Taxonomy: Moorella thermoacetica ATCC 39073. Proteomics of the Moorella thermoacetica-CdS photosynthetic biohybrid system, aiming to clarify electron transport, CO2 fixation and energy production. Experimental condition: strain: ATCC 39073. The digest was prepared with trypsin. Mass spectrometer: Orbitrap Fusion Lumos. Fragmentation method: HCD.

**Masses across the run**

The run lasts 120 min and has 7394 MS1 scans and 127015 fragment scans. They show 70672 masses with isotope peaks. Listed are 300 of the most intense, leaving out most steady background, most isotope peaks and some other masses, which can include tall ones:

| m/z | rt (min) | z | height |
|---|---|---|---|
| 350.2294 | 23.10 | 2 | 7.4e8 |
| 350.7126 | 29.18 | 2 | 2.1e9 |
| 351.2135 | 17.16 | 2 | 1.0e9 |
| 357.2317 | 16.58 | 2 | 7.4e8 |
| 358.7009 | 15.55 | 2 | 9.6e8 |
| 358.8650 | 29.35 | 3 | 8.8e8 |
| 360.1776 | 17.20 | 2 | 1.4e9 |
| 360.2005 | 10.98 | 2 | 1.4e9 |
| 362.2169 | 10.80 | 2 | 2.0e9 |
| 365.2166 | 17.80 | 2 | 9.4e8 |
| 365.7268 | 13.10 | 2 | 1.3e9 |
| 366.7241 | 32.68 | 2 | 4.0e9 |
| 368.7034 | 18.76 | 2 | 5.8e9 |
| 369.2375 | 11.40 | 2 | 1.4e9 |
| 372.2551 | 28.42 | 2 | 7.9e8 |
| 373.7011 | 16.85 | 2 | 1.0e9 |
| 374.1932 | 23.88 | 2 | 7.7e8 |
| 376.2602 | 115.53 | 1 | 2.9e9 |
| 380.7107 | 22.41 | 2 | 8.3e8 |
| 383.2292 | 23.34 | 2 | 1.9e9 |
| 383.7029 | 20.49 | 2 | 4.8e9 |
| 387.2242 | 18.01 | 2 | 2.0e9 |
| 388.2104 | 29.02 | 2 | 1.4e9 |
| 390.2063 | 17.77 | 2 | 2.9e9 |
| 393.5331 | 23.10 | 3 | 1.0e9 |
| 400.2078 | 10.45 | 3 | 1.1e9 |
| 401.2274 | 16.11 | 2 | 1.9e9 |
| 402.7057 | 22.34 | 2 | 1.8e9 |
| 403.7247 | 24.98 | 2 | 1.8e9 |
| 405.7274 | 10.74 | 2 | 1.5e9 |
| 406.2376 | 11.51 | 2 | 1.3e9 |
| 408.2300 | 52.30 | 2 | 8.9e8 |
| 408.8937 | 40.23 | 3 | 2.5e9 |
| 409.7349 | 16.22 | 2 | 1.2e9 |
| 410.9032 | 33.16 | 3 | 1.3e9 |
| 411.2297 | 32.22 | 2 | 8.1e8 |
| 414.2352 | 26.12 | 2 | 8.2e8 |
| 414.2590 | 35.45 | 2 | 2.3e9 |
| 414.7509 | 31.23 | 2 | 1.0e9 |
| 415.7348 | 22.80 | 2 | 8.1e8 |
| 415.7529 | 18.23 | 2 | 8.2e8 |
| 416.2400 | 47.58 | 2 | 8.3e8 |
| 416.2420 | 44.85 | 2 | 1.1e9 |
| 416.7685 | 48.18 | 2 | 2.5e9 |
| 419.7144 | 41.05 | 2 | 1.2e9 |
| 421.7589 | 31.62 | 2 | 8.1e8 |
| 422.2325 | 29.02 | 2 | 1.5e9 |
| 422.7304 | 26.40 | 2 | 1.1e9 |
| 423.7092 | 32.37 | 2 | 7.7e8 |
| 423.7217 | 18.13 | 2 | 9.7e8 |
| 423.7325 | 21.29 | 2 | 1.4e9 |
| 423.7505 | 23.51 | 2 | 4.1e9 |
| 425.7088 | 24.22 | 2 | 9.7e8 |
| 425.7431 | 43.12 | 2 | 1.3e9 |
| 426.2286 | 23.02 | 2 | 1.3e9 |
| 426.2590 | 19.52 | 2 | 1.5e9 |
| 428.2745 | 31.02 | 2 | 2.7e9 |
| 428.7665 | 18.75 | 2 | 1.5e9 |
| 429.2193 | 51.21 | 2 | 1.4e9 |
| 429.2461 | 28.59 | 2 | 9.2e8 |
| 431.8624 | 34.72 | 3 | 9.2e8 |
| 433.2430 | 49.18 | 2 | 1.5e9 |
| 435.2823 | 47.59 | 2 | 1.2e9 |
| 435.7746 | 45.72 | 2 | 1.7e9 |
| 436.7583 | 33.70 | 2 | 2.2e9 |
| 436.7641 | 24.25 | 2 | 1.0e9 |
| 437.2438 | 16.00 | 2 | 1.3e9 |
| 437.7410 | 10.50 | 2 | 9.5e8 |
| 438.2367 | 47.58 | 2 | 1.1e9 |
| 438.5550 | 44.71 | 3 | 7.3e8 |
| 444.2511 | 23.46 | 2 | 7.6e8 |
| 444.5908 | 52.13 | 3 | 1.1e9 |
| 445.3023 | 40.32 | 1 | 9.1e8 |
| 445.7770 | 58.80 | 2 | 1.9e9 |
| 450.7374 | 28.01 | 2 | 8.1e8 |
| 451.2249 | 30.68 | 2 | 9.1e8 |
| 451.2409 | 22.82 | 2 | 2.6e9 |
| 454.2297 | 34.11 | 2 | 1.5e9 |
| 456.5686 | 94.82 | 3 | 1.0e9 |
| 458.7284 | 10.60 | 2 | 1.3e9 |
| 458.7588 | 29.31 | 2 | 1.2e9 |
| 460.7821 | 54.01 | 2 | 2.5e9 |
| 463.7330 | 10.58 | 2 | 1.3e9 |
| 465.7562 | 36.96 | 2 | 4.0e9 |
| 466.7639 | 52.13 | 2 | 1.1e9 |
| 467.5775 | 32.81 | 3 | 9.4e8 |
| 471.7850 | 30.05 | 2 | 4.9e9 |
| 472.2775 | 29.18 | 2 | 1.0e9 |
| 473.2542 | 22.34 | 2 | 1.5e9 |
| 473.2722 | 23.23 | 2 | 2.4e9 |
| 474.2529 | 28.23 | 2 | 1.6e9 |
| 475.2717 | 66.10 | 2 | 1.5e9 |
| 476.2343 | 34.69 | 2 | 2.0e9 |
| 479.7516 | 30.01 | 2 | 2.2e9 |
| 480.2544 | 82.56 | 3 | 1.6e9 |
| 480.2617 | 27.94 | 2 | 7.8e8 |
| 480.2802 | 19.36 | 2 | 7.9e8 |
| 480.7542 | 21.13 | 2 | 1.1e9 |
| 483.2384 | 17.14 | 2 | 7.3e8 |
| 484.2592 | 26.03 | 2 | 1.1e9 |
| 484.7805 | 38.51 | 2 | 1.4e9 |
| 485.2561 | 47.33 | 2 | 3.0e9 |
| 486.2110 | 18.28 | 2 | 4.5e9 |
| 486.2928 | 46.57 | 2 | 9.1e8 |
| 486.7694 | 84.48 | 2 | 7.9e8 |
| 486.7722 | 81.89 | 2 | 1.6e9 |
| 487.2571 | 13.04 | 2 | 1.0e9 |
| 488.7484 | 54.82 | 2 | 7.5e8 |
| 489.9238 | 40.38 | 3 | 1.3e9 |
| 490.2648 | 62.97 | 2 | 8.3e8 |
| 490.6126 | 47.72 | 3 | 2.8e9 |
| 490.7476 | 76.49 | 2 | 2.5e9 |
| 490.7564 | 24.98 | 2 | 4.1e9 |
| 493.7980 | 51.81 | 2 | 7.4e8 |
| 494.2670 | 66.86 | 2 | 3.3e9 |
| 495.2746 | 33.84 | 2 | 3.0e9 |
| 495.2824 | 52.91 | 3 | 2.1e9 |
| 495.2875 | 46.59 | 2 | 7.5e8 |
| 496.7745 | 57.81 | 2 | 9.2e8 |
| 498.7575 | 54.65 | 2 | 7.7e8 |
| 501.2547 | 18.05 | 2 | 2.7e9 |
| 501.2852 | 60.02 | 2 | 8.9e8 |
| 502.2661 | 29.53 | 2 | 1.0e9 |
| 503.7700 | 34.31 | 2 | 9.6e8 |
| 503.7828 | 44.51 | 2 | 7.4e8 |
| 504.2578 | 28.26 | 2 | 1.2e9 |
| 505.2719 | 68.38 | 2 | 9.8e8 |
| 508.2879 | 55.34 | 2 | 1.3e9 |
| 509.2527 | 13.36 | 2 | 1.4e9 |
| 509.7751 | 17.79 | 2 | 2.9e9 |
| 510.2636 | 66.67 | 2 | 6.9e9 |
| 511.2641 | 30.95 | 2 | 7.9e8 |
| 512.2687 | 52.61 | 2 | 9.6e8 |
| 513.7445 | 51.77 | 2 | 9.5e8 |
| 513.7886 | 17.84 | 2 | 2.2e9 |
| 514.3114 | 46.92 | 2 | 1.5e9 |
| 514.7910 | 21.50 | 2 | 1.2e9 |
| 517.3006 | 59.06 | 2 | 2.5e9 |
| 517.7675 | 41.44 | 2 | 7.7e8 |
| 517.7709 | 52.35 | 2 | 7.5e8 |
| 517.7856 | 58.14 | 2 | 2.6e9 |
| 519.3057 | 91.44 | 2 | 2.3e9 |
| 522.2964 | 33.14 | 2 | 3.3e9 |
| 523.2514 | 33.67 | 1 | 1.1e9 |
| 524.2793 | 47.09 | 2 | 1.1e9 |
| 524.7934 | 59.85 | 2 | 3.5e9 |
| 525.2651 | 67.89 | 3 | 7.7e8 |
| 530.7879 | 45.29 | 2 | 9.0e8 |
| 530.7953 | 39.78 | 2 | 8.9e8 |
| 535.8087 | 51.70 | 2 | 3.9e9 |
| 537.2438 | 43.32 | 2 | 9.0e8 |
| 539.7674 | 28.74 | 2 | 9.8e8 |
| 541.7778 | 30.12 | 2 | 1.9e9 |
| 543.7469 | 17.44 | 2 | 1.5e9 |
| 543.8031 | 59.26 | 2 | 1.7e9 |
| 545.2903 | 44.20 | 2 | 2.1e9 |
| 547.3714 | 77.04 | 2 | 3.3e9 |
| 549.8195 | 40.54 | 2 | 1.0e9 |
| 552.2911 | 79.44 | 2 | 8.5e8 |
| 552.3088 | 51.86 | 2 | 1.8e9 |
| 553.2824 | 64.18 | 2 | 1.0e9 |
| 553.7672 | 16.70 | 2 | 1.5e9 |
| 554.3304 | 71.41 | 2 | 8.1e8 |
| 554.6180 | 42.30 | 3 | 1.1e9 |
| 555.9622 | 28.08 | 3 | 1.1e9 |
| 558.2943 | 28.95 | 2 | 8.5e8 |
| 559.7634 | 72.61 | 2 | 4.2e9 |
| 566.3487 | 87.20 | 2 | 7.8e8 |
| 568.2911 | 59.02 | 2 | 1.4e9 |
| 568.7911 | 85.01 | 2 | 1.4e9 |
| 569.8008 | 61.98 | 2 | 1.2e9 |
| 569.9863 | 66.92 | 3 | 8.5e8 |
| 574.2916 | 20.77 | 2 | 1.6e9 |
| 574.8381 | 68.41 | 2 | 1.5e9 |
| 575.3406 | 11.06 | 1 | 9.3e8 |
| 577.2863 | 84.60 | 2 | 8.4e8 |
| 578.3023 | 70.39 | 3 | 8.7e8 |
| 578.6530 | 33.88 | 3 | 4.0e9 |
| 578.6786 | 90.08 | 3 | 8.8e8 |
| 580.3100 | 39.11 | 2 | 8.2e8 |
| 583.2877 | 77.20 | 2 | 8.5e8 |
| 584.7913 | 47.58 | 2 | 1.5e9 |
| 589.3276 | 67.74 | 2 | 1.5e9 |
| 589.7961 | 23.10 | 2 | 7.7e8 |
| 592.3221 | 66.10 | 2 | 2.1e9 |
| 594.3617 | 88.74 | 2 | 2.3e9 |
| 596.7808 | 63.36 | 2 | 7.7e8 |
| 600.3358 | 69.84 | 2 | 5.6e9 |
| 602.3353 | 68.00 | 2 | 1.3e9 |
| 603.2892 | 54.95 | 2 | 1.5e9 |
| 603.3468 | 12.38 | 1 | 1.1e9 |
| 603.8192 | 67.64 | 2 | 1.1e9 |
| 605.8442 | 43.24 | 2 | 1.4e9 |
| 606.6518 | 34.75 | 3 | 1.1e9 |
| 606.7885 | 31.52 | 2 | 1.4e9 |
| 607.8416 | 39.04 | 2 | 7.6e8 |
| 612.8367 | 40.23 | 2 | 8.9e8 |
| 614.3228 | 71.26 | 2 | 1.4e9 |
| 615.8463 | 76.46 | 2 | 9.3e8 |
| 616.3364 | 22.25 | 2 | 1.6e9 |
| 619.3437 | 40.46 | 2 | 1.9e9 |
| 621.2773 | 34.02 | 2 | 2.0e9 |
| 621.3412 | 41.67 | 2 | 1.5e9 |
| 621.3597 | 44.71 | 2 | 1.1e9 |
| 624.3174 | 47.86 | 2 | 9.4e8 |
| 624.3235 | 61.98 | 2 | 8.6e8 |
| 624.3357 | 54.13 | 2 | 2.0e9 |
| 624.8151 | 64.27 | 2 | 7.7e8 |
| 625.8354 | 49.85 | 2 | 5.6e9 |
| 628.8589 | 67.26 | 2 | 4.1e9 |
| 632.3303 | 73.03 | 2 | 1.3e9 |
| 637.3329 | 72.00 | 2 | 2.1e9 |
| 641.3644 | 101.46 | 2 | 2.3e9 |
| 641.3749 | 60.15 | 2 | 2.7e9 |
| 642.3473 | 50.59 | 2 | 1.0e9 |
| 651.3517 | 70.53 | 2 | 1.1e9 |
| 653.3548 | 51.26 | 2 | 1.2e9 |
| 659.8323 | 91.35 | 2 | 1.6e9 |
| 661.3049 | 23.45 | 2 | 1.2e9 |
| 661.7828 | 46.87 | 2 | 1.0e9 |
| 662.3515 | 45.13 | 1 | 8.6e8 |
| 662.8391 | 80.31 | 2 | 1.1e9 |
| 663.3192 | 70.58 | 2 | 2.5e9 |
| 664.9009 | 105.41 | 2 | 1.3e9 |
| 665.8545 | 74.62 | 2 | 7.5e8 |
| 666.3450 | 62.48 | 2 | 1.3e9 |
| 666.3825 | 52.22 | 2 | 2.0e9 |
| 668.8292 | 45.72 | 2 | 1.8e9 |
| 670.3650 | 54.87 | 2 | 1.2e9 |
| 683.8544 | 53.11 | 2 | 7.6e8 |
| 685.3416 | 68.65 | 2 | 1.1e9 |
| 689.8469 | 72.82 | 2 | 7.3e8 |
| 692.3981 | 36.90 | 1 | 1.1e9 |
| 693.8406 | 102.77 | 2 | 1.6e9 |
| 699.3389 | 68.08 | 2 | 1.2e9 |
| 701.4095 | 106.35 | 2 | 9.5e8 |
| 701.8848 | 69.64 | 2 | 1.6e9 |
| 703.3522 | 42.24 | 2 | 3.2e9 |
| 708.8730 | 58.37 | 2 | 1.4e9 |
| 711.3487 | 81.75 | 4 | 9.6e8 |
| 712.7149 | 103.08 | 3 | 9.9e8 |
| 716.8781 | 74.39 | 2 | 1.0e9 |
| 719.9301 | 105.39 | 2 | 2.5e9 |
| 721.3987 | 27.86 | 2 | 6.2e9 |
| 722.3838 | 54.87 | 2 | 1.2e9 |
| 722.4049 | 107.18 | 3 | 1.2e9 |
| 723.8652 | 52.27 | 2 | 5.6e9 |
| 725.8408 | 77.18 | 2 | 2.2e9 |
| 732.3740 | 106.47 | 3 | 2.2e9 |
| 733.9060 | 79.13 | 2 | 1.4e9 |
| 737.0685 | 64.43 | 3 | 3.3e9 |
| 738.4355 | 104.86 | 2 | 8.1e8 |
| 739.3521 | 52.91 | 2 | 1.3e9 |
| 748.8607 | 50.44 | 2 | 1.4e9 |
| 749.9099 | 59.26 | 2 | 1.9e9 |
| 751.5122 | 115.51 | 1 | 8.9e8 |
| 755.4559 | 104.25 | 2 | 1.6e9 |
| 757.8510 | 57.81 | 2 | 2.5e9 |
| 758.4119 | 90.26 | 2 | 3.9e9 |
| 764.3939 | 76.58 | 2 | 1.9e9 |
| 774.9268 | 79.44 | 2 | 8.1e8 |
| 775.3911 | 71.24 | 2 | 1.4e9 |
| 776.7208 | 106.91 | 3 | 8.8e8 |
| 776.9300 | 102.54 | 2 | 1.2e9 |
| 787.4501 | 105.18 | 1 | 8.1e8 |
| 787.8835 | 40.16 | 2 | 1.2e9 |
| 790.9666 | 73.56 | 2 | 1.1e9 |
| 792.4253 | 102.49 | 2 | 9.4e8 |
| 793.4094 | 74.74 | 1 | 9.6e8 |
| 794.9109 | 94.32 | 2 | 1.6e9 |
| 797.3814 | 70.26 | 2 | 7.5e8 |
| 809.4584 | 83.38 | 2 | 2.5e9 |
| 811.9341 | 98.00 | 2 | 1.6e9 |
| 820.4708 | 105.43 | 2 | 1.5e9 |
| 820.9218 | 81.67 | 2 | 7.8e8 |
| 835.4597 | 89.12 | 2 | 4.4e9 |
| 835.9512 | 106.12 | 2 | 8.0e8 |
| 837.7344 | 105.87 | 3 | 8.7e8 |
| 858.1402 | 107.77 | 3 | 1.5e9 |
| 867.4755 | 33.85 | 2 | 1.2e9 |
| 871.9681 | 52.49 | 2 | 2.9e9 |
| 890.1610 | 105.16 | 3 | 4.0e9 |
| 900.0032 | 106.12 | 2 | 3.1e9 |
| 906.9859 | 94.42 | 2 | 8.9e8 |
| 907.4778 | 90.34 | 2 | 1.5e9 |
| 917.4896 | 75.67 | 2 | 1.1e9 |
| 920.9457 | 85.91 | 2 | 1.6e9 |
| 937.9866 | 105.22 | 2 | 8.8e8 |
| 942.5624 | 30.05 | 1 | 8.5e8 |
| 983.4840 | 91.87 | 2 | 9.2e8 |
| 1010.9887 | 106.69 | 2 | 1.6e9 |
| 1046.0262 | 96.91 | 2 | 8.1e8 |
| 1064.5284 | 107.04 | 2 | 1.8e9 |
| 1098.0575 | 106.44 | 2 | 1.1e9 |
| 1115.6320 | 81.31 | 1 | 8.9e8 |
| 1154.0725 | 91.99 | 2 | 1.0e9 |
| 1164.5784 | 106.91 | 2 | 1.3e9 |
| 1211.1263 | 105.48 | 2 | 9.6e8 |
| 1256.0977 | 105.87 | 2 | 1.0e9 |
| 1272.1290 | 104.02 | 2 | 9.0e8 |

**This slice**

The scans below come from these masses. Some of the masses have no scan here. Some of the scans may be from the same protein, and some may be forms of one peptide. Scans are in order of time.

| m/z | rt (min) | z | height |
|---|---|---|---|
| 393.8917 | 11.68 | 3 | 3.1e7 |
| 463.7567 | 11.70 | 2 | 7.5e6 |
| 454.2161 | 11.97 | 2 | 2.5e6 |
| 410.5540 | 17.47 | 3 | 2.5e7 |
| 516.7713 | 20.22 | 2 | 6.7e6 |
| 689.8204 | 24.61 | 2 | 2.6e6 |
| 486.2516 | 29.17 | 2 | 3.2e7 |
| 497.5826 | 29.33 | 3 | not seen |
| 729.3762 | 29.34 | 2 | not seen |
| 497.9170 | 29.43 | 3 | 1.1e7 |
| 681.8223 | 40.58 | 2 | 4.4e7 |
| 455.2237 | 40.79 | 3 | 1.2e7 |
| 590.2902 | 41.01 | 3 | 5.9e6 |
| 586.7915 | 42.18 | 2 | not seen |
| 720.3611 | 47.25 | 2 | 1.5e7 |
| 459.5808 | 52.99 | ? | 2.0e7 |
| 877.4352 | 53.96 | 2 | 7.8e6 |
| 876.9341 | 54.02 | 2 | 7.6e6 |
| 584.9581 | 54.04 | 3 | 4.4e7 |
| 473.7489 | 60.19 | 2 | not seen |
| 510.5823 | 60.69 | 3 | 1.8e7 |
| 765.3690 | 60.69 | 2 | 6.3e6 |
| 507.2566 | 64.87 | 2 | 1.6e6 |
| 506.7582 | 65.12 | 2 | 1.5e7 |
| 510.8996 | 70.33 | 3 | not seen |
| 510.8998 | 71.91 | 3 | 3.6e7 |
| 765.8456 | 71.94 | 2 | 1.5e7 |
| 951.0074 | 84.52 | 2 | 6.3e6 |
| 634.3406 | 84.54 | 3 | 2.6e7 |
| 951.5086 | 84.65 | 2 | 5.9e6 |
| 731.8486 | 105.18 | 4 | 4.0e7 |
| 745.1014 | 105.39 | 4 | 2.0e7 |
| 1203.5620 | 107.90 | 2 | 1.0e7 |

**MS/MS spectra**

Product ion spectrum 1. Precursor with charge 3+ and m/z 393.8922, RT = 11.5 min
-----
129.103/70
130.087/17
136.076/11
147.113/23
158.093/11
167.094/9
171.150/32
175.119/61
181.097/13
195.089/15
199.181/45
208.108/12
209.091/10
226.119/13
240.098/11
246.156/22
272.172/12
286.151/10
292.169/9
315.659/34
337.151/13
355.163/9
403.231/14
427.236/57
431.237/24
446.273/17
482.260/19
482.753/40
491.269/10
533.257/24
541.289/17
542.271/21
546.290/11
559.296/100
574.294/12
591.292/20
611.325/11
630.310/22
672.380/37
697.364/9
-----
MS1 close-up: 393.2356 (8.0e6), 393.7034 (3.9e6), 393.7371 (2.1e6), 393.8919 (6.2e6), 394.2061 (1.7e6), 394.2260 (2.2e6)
Fragment ions: 175.119 is y1, 272.172 is y2, 427.236 is y7++, 491.269 is y8++, 158.093 is y1-NH3, 611.325 is y5-NH3, 482.260 is y8-H2O++, 482.753 is y8-NH3++, 171.150 is a2
Proposed peptide: VVQPQAERPR
Confidence: good, 90%

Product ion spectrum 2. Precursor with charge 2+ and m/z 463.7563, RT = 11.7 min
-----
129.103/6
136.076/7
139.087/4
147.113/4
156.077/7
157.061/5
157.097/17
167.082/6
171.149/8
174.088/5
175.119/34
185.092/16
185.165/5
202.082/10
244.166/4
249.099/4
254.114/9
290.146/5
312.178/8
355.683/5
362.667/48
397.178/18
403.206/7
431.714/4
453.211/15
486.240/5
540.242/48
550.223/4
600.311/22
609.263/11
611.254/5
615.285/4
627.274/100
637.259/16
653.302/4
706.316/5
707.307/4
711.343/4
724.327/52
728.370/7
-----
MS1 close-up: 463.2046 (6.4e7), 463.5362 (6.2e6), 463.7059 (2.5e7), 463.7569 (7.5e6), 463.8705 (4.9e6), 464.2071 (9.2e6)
Fragment ions: 175.119 is y1, 600.311 is y5, 728.370 is y6, 711.343 is y6-NH3, 355.683 is y6-H2O++, 171.149 is a2
Proposed peptide: VVQPQAER
Confidence: fair, 75%
Alternative assignments: something else (speculative, 25%)

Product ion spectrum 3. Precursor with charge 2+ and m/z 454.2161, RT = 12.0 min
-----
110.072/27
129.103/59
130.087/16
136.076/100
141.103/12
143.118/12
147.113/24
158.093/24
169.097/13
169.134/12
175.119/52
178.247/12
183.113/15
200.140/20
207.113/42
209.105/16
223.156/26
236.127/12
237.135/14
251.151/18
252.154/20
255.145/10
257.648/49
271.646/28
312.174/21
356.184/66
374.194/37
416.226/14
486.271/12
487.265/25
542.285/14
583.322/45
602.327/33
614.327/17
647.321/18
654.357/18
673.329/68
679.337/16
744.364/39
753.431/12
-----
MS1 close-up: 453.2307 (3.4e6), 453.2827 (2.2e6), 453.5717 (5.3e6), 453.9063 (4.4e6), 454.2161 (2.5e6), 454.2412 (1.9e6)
Fragment ions: 175.119 is y1, 416.226 is y4, 487.265 is y5, 673.329 is y7, 744.364 is y8, 158.093 is y1-NH3, 255.145 is y2-NH3, 207.113 is a2, 136.076 is imm. Y
Proposed peptide: YAGEASGPR
Confidence: firm, 99%

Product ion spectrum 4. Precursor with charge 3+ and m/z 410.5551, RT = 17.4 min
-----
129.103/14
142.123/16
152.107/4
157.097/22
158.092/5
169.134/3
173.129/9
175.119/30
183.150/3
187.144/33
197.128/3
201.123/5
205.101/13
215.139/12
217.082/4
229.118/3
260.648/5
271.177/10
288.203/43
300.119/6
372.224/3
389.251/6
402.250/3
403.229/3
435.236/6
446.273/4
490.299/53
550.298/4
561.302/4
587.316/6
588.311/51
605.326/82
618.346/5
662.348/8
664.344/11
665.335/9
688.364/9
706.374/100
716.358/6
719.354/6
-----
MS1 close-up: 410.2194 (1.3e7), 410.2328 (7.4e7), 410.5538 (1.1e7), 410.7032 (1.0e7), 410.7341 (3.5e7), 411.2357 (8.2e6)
Fragment ions: 175.119 is y1, 288.203 is y2, 403.229 is y3, 550.298 is y4, 664.344 is y5, 158.092 is y1-NH3, 271.177 is y2-NH3
Proposed peptide: KVEAHNFDIR isolated at M+1
Confidence: firm, 99%

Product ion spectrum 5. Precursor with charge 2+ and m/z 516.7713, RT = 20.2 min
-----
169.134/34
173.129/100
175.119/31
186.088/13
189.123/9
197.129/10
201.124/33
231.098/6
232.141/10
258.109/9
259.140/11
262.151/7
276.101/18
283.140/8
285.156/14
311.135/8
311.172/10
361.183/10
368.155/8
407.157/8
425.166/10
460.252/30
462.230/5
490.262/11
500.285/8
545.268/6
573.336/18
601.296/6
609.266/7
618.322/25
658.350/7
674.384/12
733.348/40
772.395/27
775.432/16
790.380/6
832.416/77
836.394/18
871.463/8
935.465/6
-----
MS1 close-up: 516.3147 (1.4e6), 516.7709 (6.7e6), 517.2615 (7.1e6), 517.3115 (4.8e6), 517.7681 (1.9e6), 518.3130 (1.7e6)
Fragment ions: 175.119 is y1, 490.262 is y4, 618.322 is y5, 733.348 is y6, 832.416 is y7, 201.124 is b2, 601.296 is y5-NH3, 173.129 is a2
Proposed peptide: TVVDQTVDR
Confidence: firm, 99%
Apparently also in the isolation window: EETTIVEGR [z=2] - 232.141 is y2, 361.183 is y3, 460.252 is y4, 573.336 is y5, 674.384 is y6, 775.432 is y7

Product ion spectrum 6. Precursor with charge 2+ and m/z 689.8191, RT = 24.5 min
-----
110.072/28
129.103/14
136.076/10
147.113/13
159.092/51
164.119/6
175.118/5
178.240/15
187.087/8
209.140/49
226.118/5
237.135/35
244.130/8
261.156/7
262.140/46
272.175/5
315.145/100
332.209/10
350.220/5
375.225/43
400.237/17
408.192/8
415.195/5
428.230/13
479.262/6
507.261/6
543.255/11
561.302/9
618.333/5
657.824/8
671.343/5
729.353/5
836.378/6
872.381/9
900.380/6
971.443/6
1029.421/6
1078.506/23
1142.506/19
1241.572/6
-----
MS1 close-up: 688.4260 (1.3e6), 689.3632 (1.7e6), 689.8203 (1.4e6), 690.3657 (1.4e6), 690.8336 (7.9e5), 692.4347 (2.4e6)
Fragment ions: 147.113 is y1, 261.156 is y2, 408.192 is y3, 507.261 is y4, 900.380 is y7, 1029.421 is y8, 1142.506 is y9, 1241.572 is y10, 237.135 is b2, 350.220 is b3, 479.262 is b4, 872.381 is b7, 971.443 is b8, 129.103 is y1-H2O, 244.130 is y2-NH3, 836.378 is y7-CH4SO, 1078.506 is y9-CH4SO, 332.209 is b3-H2O, 209.140 is a2, 657.824 is parent-CH4SO++, 110.072 is imm. H, 136.076 is imm. Y
Proposed peptide: HVLEYDDVM[Oxidation]NK
Confidence: firm, 99%

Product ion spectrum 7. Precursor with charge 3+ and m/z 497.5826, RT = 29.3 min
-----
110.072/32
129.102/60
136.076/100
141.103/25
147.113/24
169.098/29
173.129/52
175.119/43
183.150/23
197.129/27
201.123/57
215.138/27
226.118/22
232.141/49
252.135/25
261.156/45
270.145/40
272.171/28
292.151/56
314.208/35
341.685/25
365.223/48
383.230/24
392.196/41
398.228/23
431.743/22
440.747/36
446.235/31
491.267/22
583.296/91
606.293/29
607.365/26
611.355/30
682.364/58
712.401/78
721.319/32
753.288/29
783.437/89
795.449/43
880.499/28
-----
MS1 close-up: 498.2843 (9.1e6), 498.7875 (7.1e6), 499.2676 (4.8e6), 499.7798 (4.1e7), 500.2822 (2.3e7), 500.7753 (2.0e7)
Fragment ions: 147.113 is y1, 261.156 is y2, 392.196 is y3, 491.267 is y4, 606.293 is y5, 721.319 is y6, 607.365 is b5, 129.102 is y1-H2O, 110.072 is imm. H, 136.076 is imm. Y
Proposed peptide: KHVLEYDDVMNK
Confidence: firm, 99%
Apparently also in the isolation window: SLLVHVDGR [z=2] - 175.119 is y1, 201.123 is b2, 232.141 is y2, 314.208 is b3, 446.235 is y4, 583.296 is y5, 682.364 is y6, 795.449 is y7

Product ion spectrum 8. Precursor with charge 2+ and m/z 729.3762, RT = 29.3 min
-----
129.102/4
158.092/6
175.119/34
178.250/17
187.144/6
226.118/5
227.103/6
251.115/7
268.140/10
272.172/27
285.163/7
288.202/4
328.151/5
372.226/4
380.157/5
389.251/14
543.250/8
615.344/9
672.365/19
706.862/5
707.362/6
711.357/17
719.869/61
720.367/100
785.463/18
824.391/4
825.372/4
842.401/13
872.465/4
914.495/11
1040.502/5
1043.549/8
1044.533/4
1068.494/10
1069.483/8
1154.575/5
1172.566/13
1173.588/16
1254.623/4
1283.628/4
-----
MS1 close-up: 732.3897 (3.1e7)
Fragment ions: 175.119 is y1, 288.202 is y2, 389.251 is y3, 615.344 is y5, 672.365 is y6, 785.463 is y7, 914.495 is y8, 1043.549 is y9, 1172.566 is y10, 285.163 is b2, 543.250 is b4, 842.401 is b7, 1068.494 is b9, 158.092 is y1-NH3, 372.226 is y3-NH3, 1154.575 is y10-H2O, 268.140 is b2-NH3, 824.391 is b7-H2O, 825.372 is b7-NH3, 1040.502 is a9, 719.869 is parent-H2O++, 720.367 is parent-NH3++, 227.103 is internal PE, 328.151 is internal PET
Proposed peptide: QREEELGPETLR isolated at M+1
Confidence: firm, 99%

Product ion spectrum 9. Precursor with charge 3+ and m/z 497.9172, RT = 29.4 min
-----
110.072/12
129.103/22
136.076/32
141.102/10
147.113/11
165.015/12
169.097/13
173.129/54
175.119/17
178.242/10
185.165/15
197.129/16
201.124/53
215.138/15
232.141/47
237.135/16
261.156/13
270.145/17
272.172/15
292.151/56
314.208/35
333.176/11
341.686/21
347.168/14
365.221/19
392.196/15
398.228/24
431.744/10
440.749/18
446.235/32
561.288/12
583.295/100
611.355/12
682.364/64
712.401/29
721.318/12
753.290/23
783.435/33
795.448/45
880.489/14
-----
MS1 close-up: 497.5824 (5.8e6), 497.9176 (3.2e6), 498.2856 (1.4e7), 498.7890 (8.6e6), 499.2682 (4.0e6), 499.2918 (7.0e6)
Fragment ions: 147.113 is y1, 261.156 is y2, 392.196 is y3, 721.318 is y6, 129.103 is y1-H2O, 110.072 is imm. H, 136.076 is imm. Y
Proposed peptide: KHVLEYDDVMNK isolated at M+1
Confidence: fair, 70%
Alternative assignments: something else (speculative, 30%)

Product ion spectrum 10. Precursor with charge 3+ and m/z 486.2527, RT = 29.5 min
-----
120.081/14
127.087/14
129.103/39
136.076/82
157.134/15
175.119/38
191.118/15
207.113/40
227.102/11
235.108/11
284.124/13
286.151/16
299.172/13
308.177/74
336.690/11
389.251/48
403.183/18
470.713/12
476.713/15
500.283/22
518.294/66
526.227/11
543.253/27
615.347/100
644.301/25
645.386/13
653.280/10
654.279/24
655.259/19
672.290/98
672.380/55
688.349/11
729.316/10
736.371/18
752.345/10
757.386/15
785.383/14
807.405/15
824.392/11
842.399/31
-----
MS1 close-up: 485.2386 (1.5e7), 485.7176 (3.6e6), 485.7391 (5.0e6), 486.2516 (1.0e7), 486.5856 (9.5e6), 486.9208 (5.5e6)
Fragment ions: 175.119 is y1, 389.251 is y3, 518.294 is y4, 615.347 is y5, 308.177 is y5++, 336.690 is y6++, 543.253 is b4, 672.290 is b5, 785.383 is b6, 842.399 is b7, 500.283 is y4-H2O, 299.172 is y5-H2O++, 526.227 is b4-NH3, 654.279 is b5-H2O, 824.392 is b7-H2O, 644.301 is a5, 757.386 is a6, 227.102 is internal PE, 284.124 is internal GPE, 286.151 is internal RE
Proposed peptide: QREEELGPETLR
Confidence: firm, 99%

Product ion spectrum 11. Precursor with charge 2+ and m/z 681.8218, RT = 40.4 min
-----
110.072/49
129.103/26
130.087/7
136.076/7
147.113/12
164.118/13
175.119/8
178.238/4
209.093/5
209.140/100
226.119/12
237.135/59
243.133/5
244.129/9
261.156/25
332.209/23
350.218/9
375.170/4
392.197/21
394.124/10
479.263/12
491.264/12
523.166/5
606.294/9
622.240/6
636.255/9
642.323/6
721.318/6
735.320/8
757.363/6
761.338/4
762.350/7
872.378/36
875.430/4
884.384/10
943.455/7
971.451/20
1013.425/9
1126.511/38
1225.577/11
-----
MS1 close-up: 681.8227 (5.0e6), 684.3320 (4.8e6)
Relative to scan 6, the neutral mass is about 15.99 Da lighter. The peaks in common include that scan's b2, b3, b4, b7, b8, y1 and y2. Moved by the same mass: that scan's y3 to 392.197, y4 to 491.264, y7 to 884.384, y8 to 1013.425, y9 to 1126.511.
Fragment ions: 147.113 is y1, 261.156 is y2, 392.197 is y3, 491.264 is y4, 606.294 is y5, 721.318 is y6, 884.384 is y7, 1013.425 is y8, 1126.511 is y9, 1225.577 is y10, 237.135 is b2, 350.218 is b3, 479.263 is b4, 642.323 is b5, 872.378 is b7, 971.451 is b8, 129.103 is y1-H2O, 130.087 is y1-NH3, 244.129 is y2-NH3, 375.170 is y3-NH3, 332.209 is b3-H2O, 209.140 is a2, 943.455 is a8, 243.133 is internal LE, 394.124 is internal YDD, 523.166 is internal EYDD, 110.072 is imm. H, 136.076 is imm. Y
Proposed peptide: HVLEYDDVMNK
Confidence: firm, 99%

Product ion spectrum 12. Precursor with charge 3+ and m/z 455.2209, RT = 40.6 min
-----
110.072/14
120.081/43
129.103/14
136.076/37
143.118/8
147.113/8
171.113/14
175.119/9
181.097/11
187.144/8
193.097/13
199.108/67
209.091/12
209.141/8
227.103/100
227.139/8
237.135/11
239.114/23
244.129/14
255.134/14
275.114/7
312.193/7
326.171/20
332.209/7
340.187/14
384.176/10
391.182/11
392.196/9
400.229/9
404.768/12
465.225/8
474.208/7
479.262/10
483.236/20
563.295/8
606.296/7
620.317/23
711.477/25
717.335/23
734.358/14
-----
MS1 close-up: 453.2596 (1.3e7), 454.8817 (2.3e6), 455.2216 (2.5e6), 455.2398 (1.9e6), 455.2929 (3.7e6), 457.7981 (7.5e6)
Fragment ions: 147.113 is y1, 392.196 is y3, 606.296 is y5, 237.135 is b2, 479.262 is b4, 129.103 is y1-H2O, 244.129 is y2-NH3, 332.209 is b3-H2O, 209.141 is a2, 110.072 is imm. H, 136.076 is imm. Y
Proposed peptide: HVLEYDDVMNK isolated at M+1
Confidence: fair, 75%
Alternative assignments: something else (speculative, 25%)

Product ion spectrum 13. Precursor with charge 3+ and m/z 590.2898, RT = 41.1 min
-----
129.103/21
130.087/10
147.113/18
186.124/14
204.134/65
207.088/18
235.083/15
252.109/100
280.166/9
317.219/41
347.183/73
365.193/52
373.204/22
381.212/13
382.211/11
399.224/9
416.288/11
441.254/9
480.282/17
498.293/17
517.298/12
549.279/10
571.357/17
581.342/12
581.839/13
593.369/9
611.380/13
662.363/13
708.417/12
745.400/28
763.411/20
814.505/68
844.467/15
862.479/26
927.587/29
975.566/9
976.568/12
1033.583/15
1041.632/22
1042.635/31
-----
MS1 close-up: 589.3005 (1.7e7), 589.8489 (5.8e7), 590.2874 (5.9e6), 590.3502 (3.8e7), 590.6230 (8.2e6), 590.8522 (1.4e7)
Fragment ions: 571.357 is y5, 708.417 is y6, 1033.583 is y9, 517.298 is y9++
Proposed peptide: LGM[Oxidation]DDSTPIDHPLVSR
Confidence: tentative, 60%
Alternative assignments: something else (tentative, 40%)
Apparently also in the isolation window: HNLPSITVIGK [z=2] - 147.113 is y1, 204.134 is y2, 252.109 is b2, 317.219 is y3, 365.193 is b3, 416.288 is y4, 549.279 is b5, 662.363 is b6, 763.411 is b7, 814.505 is y8, 862.479 is b8, 927.587 is y9, 975.566 is b9, 1041.632 is y10

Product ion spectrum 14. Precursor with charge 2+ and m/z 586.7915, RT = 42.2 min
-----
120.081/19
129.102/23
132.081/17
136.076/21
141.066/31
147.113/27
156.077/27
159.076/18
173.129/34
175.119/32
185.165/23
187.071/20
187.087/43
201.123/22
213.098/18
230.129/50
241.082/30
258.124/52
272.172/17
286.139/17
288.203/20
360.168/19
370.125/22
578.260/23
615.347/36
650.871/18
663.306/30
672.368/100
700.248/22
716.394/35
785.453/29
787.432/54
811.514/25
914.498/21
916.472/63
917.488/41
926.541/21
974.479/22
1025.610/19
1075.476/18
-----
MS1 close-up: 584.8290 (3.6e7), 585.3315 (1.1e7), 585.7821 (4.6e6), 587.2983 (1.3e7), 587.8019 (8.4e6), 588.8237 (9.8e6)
Fragment ions: 175.119 is y1, 288.203 is y2, 615.347 is y5, 672.368 is y6, 785.453 is y7, 914.498 is y8, 241.082 is b2-H2O, 370.125 is b3-H2O
Proposed peptide: EEELGPETLR
Confidence: firm, 99%

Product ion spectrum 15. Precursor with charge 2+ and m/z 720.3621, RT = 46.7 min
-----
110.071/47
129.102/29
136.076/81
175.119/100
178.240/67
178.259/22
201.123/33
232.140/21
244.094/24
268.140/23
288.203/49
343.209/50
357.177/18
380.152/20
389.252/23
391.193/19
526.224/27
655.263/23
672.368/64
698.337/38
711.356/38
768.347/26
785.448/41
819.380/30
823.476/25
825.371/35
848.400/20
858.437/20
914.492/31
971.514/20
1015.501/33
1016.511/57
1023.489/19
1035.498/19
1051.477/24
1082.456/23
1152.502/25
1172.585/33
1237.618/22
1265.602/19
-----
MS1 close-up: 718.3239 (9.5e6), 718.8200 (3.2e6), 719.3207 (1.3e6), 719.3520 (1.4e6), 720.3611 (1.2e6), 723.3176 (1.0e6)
Compared with scan 10, this peptide measures about 17.03 Da lighter. The peaks in common include that scan's y1 and y3. Shifted by that mass: that scan's b4 to 526.224, b5 to 655.263, b6 to 768.347, b7 to 825.371.
Fragment ions: 175.119 is y1, 288.203 is y2, 389.252 is y3, 672.368 is y6, 785.448 is y7, 914.492 is y8, 1172.585 is y10, 268.140 is b2, 526.224 is b4, 655.263 is b5, 768.347 is b6, 825.371 is b7, 1051.477 is b9, 1152.502 is b10, 1265.602 is b11, 380.152 is b3-NH3, 711.356 is parent-H2O++
Proposed peptide: [Gln->pyro-Glu]-QREEELGPETLR
Confidence: firm, 99%

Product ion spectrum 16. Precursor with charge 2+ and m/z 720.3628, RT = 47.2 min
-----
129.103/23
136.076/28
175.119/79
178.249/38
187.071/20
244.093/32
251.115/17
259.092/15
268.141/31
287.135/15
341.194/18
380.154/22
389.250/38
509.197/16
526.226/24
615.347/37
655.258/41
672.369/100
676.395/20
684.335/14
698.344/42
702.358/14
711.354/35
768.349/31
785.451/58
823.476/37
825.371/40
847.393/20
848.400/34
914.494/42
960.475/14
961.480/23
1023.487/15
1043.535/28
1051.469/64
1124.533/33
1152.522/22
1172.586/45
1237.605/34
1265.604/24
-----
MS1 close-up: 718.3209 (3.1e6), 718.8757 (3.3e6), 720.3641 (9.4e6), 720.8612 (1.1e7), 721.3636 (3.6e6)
Same precursor as scan 15 and at about the same time. The peaks in common include that scan's b10, b11, y1, y3, y6, y7, y8 and y10.
Fragment ions: 175.119 is y1, 389.250 is y3, 615.347 is y5, 672.369 is y6, 785.451 is y7, 914.494 is y8, 1043.535 is y9, 1172.586 is y10, 268.141 is b2, 526.226 is b4, 768.349 is b6, 825.371 is b7, 1051.469 is b9, 1152.522 is b10, 1265.604 is b11, 251.115 is b2-NH3, 380.154 is b3-NH3, 509.197 is b4-NH3, 1237.605 is a11, 711.354 is parent-H2O++, 259.092 is internal EE
Proposed peptide: [Gln->pyro-Glu]-QREEELGPETLR
Confidence: firm, 99%
Apparently also in the isolation window: GEGAYLYDIDGHK [z=2] - 187.071 is b2, 244.093 is b3, 341.194 is y3, 684.335 is y6, 847.393 is y7, 960.475 is y8

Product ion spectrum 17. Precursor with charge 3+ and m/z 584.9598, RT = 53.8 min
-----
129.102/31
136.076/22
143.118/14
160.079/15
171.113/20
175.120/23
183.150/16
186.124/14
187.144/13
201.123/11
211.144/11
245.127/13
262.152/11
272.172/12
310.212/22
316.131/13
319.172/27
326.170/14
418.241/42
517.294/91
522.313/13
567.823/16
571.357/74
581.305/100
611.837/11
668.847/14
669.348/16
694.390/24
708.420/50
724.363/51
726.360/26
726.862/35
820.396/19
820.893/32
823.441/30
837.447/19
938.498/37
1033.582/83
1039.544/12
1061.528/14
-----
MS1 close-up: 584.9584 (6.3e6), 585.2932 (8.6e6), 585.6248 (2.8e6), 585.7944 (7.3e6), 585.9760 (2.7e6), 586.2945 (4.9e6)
Fragment ions: 175.120 is y1, 262.152 is y2, 571.357 is y5, 708.420 is y6, 823.441 is y7, 1033.582 is y9, 517.294 is y9++, 567.823 is y10++, 668.847 is y12++, 726.360 is y13++, 820.396 is y15++, 171.113 is b2, 245.127 is y2-NH3, 143.118 is a2, 183.150 is internal PI-CO, 211.144 is internal PI, 310.212 is internal PLV, 326.170 is internal PID, 669.348 is y12++ 13C, 726.862 is y13++ 13C, 820.893 is y15++ 13C
Proposed peptide: LGMDDSTPIDHPLVSR
Confidence: firm, 99%
Apparently also in the isolation window: GKPFLTDSNTLYVGSR [z=3] - 186.124 is b2, 319.172 is y3, 418.241 is y4, 581.305 is y5, 694.390 is y6, 1061.528 is b10

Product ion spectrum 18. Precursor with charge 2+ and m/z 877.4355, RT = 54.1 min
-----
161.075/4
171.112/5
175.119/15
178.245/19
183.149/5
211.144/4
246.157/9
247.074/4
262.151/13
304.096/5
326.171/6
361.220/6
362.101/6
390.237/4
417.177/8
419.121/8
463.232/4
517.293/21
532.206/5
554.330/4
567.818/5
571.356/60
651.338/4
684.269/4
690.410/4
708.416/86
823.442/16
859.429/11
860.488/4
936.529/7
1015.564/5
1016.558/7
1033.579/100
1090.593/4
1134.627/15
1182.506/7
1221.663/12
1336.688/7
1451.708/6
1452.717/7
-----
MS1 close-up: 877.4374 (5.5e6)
Fragment ions: 175.119 is y1, 262.151 is y2, 361.220 is y3, 571.356 is y5, 708.416 is y6, 823.442 is y7, 936.529 is y8, 1033.579 is y9, 517.293 is y9++, 1134.627 is y10, 567.818 is y10++, 1221.663 is y11, 1336.688 is y12, 1451.708 is y13, 171.112 is b2, 417.177 is b4, 532.206 is b5, 1182.506 is b11, 554.330 is y5-NH3, 690.410 is y6-H2O, 1015.564 is y9-H2O, 1016.558 is y9-NH3, 183.149 is internal PI-CO, 211.144 is internal PI, 247.074 is internal MD, 304.096 is internal GMD, 326.171 is internal PID, 362.101 is internal MDD, 419.121 is internal GMDD, 463.232 is internal PIDH, 1452.717 is y13 13C
Proposed peptide: LGMDDSTPIDHPLVSR isolated at M+1
Confidence: firm, 99%

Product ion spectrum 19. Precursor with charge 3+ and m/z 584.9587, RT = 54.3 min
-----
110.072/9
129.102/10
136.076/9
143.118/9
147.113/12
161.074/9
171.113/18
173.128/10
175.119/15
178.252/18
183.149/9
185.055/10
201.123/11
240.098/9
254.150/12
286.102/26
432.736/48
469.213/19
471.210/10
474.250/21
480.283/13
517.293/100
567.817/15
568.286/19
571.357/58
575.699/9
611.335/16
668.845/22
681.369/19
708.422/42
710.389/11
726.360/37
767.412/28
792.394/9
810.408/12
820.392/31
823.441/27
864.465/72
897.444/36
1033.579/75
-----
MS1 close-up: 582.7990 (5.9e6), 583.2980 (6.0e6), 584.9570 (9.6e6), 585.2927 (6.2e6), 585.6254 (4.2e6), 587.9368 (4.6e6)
Same precursor as scan 17 and at about the same time. Recurring here: scan 17's y6, y7, y9, y9++, y10++, y12++, y13++ and y15++.
Fragment ions: 175.119 is y1, 571.357 is y5, 708.422 is y6, 823.441 is y7, 1033.579 is y9, 517.293 is y9++, 567.817 is y10++, 611.335 is y11++, 668.845 is y12++, 726.360 is y13++, 820.392 is y15++, 171.113 is b2, 143.118 is a2, 110.072 is imm. H
Proposed peptide: LGMDDSTPIDHPLVSR
Confidence: firm, 99%

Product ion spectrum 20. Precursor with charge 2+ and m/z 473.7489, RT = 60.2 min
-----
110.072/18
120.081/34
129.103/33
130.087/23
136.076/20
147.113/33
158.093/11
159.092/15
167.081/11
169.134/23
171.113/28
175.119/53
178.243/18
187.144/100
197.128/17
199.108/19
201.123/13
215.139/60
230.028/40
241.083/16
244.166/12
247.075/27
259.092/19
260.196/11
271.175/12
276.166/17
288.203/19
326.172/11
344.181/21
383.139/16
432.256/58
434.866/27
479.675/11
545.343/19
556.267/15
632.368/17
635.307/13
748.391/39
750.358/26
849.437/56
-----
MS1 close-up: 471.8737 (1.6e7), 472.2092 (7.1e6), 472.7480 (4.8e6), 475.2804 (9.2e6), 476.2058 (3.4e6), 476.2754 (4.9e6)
Fragment ions: 147.113 is y1, 260.196 is y2, 635.307 is y5, 748.391 is y6, 849.437 is y7, 199.108 is b2, 556.267 is b5, 129.103 is y1-H2O, 130.087 is y1-NH3, 171.113 is a2, 326.172 is internal TIE-H2O, 344.181 is internal TIE
Proposed peptide: PTIEDMIK
Confidence: firm, 99%

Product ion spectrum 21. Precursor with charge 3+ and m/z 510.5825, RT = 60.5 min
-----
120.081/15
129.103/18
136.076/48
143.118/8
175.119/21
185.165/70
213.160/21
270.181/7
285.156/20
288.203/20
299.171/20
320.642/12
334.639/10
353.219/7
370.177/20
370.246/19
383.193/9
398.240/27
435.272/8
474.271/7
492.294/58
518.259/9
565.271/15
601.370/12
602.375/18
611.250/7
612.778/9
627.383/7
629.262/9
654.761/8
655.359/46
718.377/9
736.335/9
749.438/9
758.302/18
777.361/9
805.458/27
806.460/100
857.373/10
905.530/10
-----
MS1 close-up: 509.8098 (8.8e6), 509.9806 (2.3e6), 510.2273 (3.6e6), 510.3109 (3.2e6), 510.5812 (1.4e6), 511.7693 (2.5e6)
Fragment ions: 175.119 is y1, 288.203 is y2, 435.272 is y3, 492.294 is y4, 655.359 is y5, 629.262 is b5-H2O, 758.302 is b6-H2O, 857.373 is b7-H2O, 120.081 is imm. F, 136.076 is imm. Y
Proposed peptide: EMEKEEVYGFLR
Confidence: good, 90%
Apparently also in the isolation window: LVGFGGGLAVK [z=2] - 213.160 is b2, 270.181 is b3, 474.271 is b5, 601.370 is y7, 805.458 is y9

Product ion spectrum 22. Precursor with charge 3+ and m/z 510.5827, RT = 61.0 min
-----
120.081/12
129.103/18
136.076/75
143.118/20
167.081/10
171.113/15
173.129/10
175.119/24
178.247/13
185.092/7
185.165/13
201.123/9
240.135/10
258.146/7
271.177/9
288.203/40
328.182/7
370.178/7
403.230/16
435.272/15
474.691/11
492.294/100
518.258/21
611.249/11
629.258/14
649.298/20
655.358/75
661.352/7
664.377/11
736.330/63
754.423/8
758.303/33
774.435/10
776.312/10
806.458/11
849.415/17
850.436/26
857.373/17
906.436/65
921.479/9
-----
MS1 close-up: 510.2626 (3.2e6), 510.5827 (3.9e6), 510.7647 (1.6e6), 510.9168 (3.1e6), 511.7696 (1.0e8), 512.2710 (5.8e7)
The same precursor as scan 21. Shared peaks include that scan's y1, y2, y3, y4 and y5.
Fragment ions: 175.119 is y1, 288.203 is y2, 435.272 is y3, 492.294 is y4, 655.358 is y5, 328.182 is y5++, 754.423 is y6, 776.312 is b6, 271.177 is y2-NH3, 629.258 is b5-H2O, 758.303 is b6-H2O, 857.373 is b7-H2O, 240.135 is internal EK-H2O, 258.146 is internal EK, 120.081 is imm. F, 136.076 is imm. Y
Proposed peptide: EMEKEEVYGFLR
Confidence: firm, 99%
Apparently also in the isolation window: IGLSMDDLR [z=2] - 171.113 is b2, 403.230 is y3, 518.258 is y4, 649.298 is y5, 736.330 is y6, 849.415 is y7, 906.436 is y8

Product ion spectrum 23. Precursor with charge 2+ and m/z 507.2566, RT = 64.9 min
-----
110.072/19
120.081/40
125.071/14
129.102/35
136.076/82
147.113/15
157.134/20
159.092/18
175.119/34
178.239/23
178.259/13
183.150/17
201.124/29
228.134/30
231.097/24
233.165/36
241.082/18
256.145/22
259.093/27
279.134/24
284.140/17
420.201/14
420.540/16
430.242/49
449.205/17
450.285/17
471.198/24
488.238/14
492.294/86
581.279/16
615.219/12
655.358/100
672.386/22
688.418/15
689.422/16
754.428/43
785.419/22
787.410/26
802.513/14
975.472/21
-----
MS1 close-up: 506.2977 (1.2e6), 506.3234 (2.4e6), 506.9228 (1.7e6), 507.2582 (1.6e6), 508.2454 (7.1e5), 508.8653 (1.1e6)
Fragment ions: 175.119 is y1, 492.294 is y4, 655.358 is y5, 754.428 is y6, 259.093 is b2, 241.082 is b2-H2O, 231.097 is a2, 449.205 is internal EVYG, 120.081 is imm. F, 136.076 is imm. Y
Proposed peptide: EEVYGFLR isolated at M+1
Confidence: good, 90%

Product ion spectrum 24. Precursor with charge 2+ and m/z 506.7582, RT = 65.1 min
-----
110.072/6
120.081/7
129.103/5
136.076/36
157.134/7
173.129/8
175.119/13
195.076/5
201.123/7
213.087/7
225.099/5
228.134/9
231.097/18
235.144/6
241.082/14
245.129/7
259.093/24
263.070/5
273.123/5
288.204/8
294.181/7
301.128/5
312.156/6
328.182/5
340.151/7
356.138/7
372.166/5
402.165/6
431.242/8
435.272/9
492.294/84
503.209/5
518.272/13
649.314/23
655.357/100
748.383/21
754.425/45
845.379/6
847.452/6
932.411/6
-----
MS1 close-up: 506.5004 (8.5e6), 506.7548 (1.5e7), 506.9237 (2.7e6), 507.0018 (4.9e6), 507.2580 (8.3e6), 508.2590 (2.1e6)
Relative to scan 21, the neutral mass is about 517.22 Da lighter. Shared peaks include scan 21's y1, y2, y3, y4 and y5.
Fragment ions: 175.119 is y1, 288.204 is y2, 435.272 is y3, 492.294 is y4, 655.357 is y5, 328.182 is y5++, 754.425 is y6, 259.093 is b2, 241.082 is b2-H2O, 340.151 is b3-H2O, 503.209 is b4-H2O, 231.097 is a2, 120.081 is imm. F, 136.076 is imm. Y
Proposed peptide: EEVYGFLR
Confidence: firm, 99%

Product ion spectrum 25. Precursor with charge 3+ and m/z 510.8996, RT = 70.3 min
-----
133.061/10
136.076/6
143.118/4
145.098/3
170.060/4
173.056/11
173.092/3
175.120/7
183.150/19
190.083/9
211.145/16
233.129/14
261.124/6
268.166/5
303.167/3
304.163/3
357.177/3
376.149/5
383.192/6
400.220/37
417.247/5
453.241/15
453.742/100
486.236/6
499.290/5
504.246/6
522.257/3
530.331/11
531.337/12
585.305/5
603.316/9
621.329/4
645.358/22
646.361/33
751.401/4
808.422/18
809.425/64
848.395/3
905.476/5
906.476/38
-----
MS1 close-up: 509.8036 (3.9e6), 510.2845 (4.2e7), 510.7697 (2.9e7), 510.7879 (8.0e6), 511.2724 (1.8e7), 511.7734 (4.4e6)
Fragment ions: 175.120 is y1, 848.395 is y7
Proposed peptide: WMDHLDAMDQLR
Confidence: tentative, 60%
Alternative assignments: something else (tentative, 40%)
Apparently also in the isolation window: LPYDLLER [z=2] - 211.145 is b2, 304.163 is y2, 417.247 is y3, 530.331 is y4, 645.358 is y5, 808.422 is y6, 905.476 is y7

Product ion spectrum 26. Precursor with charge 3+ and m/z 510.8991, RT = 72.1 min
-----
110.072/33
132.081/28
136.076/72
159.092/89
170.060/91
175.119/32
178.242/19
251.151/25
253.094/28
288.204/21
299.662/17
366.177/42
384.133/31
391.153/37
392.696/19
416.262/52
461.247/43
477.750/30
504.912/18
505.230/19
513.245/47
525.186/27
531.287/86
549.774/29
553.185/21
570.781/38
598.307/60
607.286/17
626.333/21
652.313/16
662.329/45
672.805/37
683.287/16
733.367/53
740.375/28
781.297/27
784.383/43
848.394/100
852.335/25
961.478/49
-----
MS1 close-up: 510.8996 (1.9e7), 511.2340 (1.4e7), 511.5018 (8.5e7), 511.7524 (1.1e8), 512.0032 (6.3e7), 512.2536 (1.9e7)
Fragment ions: 175.119 is y1, 288.204 is y2, 416.262 is y3, 531.287 is y4, 662.329 is y5, 733.367 is y6, 848.394 is y7, 961.478 is y8, 549.774 is y9++, 607.286 is y10++, 672.805 is y11++, 505.230 is parent-NH3+++, 251.151 is internal HL, 253.094 is internal DH, 366.177 is internal DHL, 384.133 is internal MDH, 110.072 is imm. H, 159.092 is imm. W
Proposed peptide: WMDHLDAMDQLR
Confidence: firm, 99%

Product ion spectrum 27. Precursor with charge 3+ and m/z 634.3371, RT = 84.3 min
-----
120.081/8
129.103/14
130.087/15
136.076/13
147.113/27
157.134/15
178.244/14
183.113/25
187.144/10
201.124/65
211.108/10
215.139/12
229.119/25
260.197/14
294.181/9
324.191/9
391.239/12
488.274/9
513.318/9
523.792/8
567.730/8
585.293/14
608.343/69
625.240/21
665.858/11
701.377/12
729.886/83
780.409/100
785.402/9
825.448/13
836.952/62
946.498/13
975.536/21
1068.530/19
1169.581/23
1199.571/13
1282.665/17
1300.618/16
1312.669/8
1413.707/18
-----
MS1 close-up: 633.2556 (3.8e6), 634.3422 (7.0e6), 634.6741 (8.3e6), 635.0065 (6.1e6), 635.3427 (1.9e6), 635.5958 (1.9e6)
Fragment ions: 147.113 is y1, 260.197 is y2, 391.239 is y3, 946.498 is y8, 608.343 is y10++, 665.858 is y11++, 701.377 is y12++, 729.886 is y13++, 780.409 is y14++, 836.952 is y15++, 229.119 is b2, 129.103 is y1-H2O, 130.087 is y1-NH3, 211.108 is b2-H2O, 324.191 is b3-H2O, 201.124 is a2, 187.144 is internal LT-CO, 215.139 is internal LT
Proposed peptide: EVLTGADIRPTIEDMIK
Confidence: good, 90%

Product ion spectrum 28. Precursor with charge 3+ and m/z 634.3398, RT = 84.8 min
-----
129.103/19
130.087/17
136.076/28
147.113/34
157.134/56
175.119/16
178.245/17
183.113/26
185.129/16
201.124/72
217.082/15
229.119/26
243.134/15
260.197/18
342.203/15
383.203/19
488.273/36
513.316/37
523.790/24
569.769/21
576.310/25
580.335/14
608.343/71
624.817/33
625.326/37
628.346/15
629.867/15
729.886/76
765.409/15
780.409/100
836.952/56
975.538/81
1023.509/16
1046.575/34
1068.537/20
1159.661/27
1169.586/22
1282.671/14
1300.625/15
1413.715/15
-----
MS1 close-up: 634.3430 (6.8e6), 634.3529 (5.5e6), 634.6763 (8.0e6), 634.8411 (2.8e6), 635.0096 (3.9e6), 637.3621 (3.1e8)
The same precursor as scan 27 and at about the same time. Shared peaks include that scan's b2, y1, y2, y10++, y13++, y14++ and y15++.
Fragment ions: 147.113 is y1, 260.197 is y2, 608.343 is y10++, 729.886 is y13++, 780.409 is y14++, 836.952 is y15++, 229.119 is b2, 342.203 is b3, 129.103 is y1-H2O, 130.087 is y1-NH3, 201.124 is a2, 243.134 is internal IE
Proposed peptide: EVLTGADIRPTIEDMIK
Confidence: good, 90%

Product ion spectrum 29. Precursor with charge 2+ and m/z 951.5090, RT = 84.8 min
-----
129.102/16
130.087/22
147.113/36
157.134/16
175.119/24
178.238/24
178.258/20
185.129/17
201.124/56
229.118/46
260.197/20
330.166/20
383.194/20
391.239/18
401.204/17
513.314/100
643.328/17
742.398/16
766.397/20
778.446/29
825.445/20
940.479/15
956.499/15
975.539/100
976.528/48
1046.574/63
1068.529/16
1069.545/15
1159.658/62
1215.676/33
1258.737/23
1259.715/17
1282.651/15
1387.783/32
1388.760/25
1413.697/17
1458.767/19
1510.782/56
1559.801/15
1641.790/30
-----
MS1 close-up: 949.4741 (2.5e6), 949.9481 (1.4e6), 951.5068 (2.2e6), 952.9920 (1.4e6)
Fragment ions: 147.113 is y1, 260.197 is y2, 391.239 is y3, 1215.676 is y10, 1458.767 is y13, 1559.801 is y14, 229.118 is b2, 1510.782 is b14, 129.102 is y1-H2O, 130.087 is y1-NH3, 201.124 is a2
Proposed peptide: EVLTGADIRPTIEDMIK isolated at M+1
Confidence: good, 90%

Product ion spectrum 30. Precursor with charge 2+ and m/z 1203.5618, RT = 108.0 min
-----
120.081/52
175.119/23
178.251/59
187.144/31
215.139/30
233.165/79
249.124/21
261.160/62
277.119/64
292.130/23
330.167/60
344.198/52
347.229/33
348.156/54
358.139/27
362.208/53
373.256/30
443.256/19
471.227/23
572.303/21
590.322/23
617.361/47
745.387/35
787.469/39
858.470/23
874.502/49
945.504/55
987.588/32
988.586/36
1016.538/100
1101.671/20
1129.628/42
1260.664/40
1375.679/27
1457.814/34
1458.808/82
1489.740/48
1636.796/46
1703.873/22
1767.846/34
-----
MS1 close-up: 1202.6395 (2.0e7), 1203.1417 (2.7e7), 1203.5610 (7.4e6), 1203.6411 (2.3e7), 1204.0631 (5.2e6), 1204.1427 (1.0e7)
Fragment ions: 175.119 is y1, 373.256 is y3, 745.387 is y6, 858.470 is y7, 945.504 is y8, 1016.538 is y9, 1129.628 is y10, 1260.664 is y11, 1375.679 is y12, 1489.740 is y13, 1636.796 is y14, 1767.846 is y15, 277.119 is b2, 348.156 is b3, 249.124 is a2, 292.130 is internal YQ, 120.081 is imm. F
Proposed peptide: FEAYQMFNDMIASIQEDVVR
Confidence: firm, 99%

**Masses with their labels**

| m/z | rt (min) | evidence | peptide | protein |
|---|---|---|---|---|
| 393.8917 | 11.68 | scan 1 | VVQPQAERPR | secA |
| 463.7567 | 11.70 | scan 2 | VVQPQAER (uncertain) | secA, if the peptide is right |
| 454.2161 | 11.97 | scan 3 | YAGEASGPR | secA |
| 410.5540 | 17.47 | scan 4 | KVEAHNFDIR isolated at M+1 | secA |
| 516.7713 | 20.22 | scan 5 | TVVDQTVDR | secA |
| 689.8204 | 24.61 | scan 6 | HVLEYDDVM[Oxidation]NK | secA |
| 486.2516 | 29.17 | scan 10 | QREEELGPETLR | secA |
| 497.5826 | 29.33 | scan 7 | KHVLEYDDVMNK | secA |
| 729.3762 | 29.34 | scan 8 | QREEELGPETLR isolated at M+1 | secA |
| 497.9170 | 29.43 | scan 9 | KHVLEYDDVMNK isolated at M+1 (uncertain) | secA, if the peptide is right |
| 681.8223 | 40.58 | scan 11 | HVLEYDDVMNK | secA |
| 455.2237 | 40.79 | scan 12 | HVLEYDDVMNK isolated at M+1 (uncertain) | secA, if the peptide is right |
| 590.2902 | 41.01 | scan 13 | LGM[Oxidation]DDSTPIDHPLVSR (uncertain) | secA, if the peptide is right |
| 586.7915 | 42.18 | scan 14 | EEELGPETLR | secA |
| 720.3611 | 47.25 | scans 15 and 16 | [Gln->pyro-Glu]-QREEELGPETLR | secA |
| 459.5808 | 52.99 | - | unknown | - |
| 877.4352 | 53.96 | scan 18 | LGMDDSTPIDHPLVSR isolated at M+1 | secA |
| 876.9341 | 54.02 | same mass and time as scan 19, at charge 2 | LGMDDSTPIDHPLVSR | secA |
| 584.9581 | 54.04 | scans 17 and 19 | LGMDDSTPIDHPLVSR | secA |
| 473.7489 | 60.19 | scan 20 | PTIEDMIK | secA |
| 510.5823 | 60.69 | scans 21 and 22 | EMEKEEVYGFLR | secA |
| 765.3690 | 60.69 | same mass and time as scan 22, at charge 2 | EMEKEEVYGFLR | secA |
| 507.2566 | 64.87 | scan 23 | EEVYGFLR isolated at M+1 | secA |
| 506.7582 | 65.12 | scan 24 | EEVYGFLR | secA |
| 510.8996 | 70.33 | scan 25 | WMDHLDAMDQLR (uncertain) | secA, if the peptide is right |
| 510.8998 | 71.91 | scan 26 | WMDHLDAMDQLR | secA |
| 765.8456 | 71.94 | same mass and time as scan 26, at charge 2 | WMDHLDAMDQLR | secA |
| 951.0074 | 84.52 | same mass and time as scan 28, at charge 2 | EVLTGADIRPTIEDMIK | secA |
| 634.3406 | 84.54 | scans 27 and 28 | EVLTGADIRPTIEDMIK | secA |
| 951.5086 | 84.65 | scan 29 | EVLTGADIRPTIEDMIK isolated at M+1 | secA |
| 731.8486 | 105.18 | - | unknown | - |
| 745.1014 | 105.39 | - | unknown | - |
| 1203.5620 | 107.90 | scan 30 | FEAYQMFNDMIASIQEDVVR | secA |

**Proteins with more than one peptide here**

- Scans 1, 3, 4, 5, 6, 7, 8, 10, 11, 14, 15, 16, 17, 18, 19, 20, 21, 22, 23, 24, 26, 27, 28, 29 and 30: 15 peptides of Protein translocase subunit SecA (secA, Q2RLX5). These scans cover residues 620-635, 643-664, 675-700, 739-750, 759-770, 785-796, 815-834, 841-850 and 857-865 of its 896 residues. Scans 2, 9, 12, 13 and 25 may belong here too.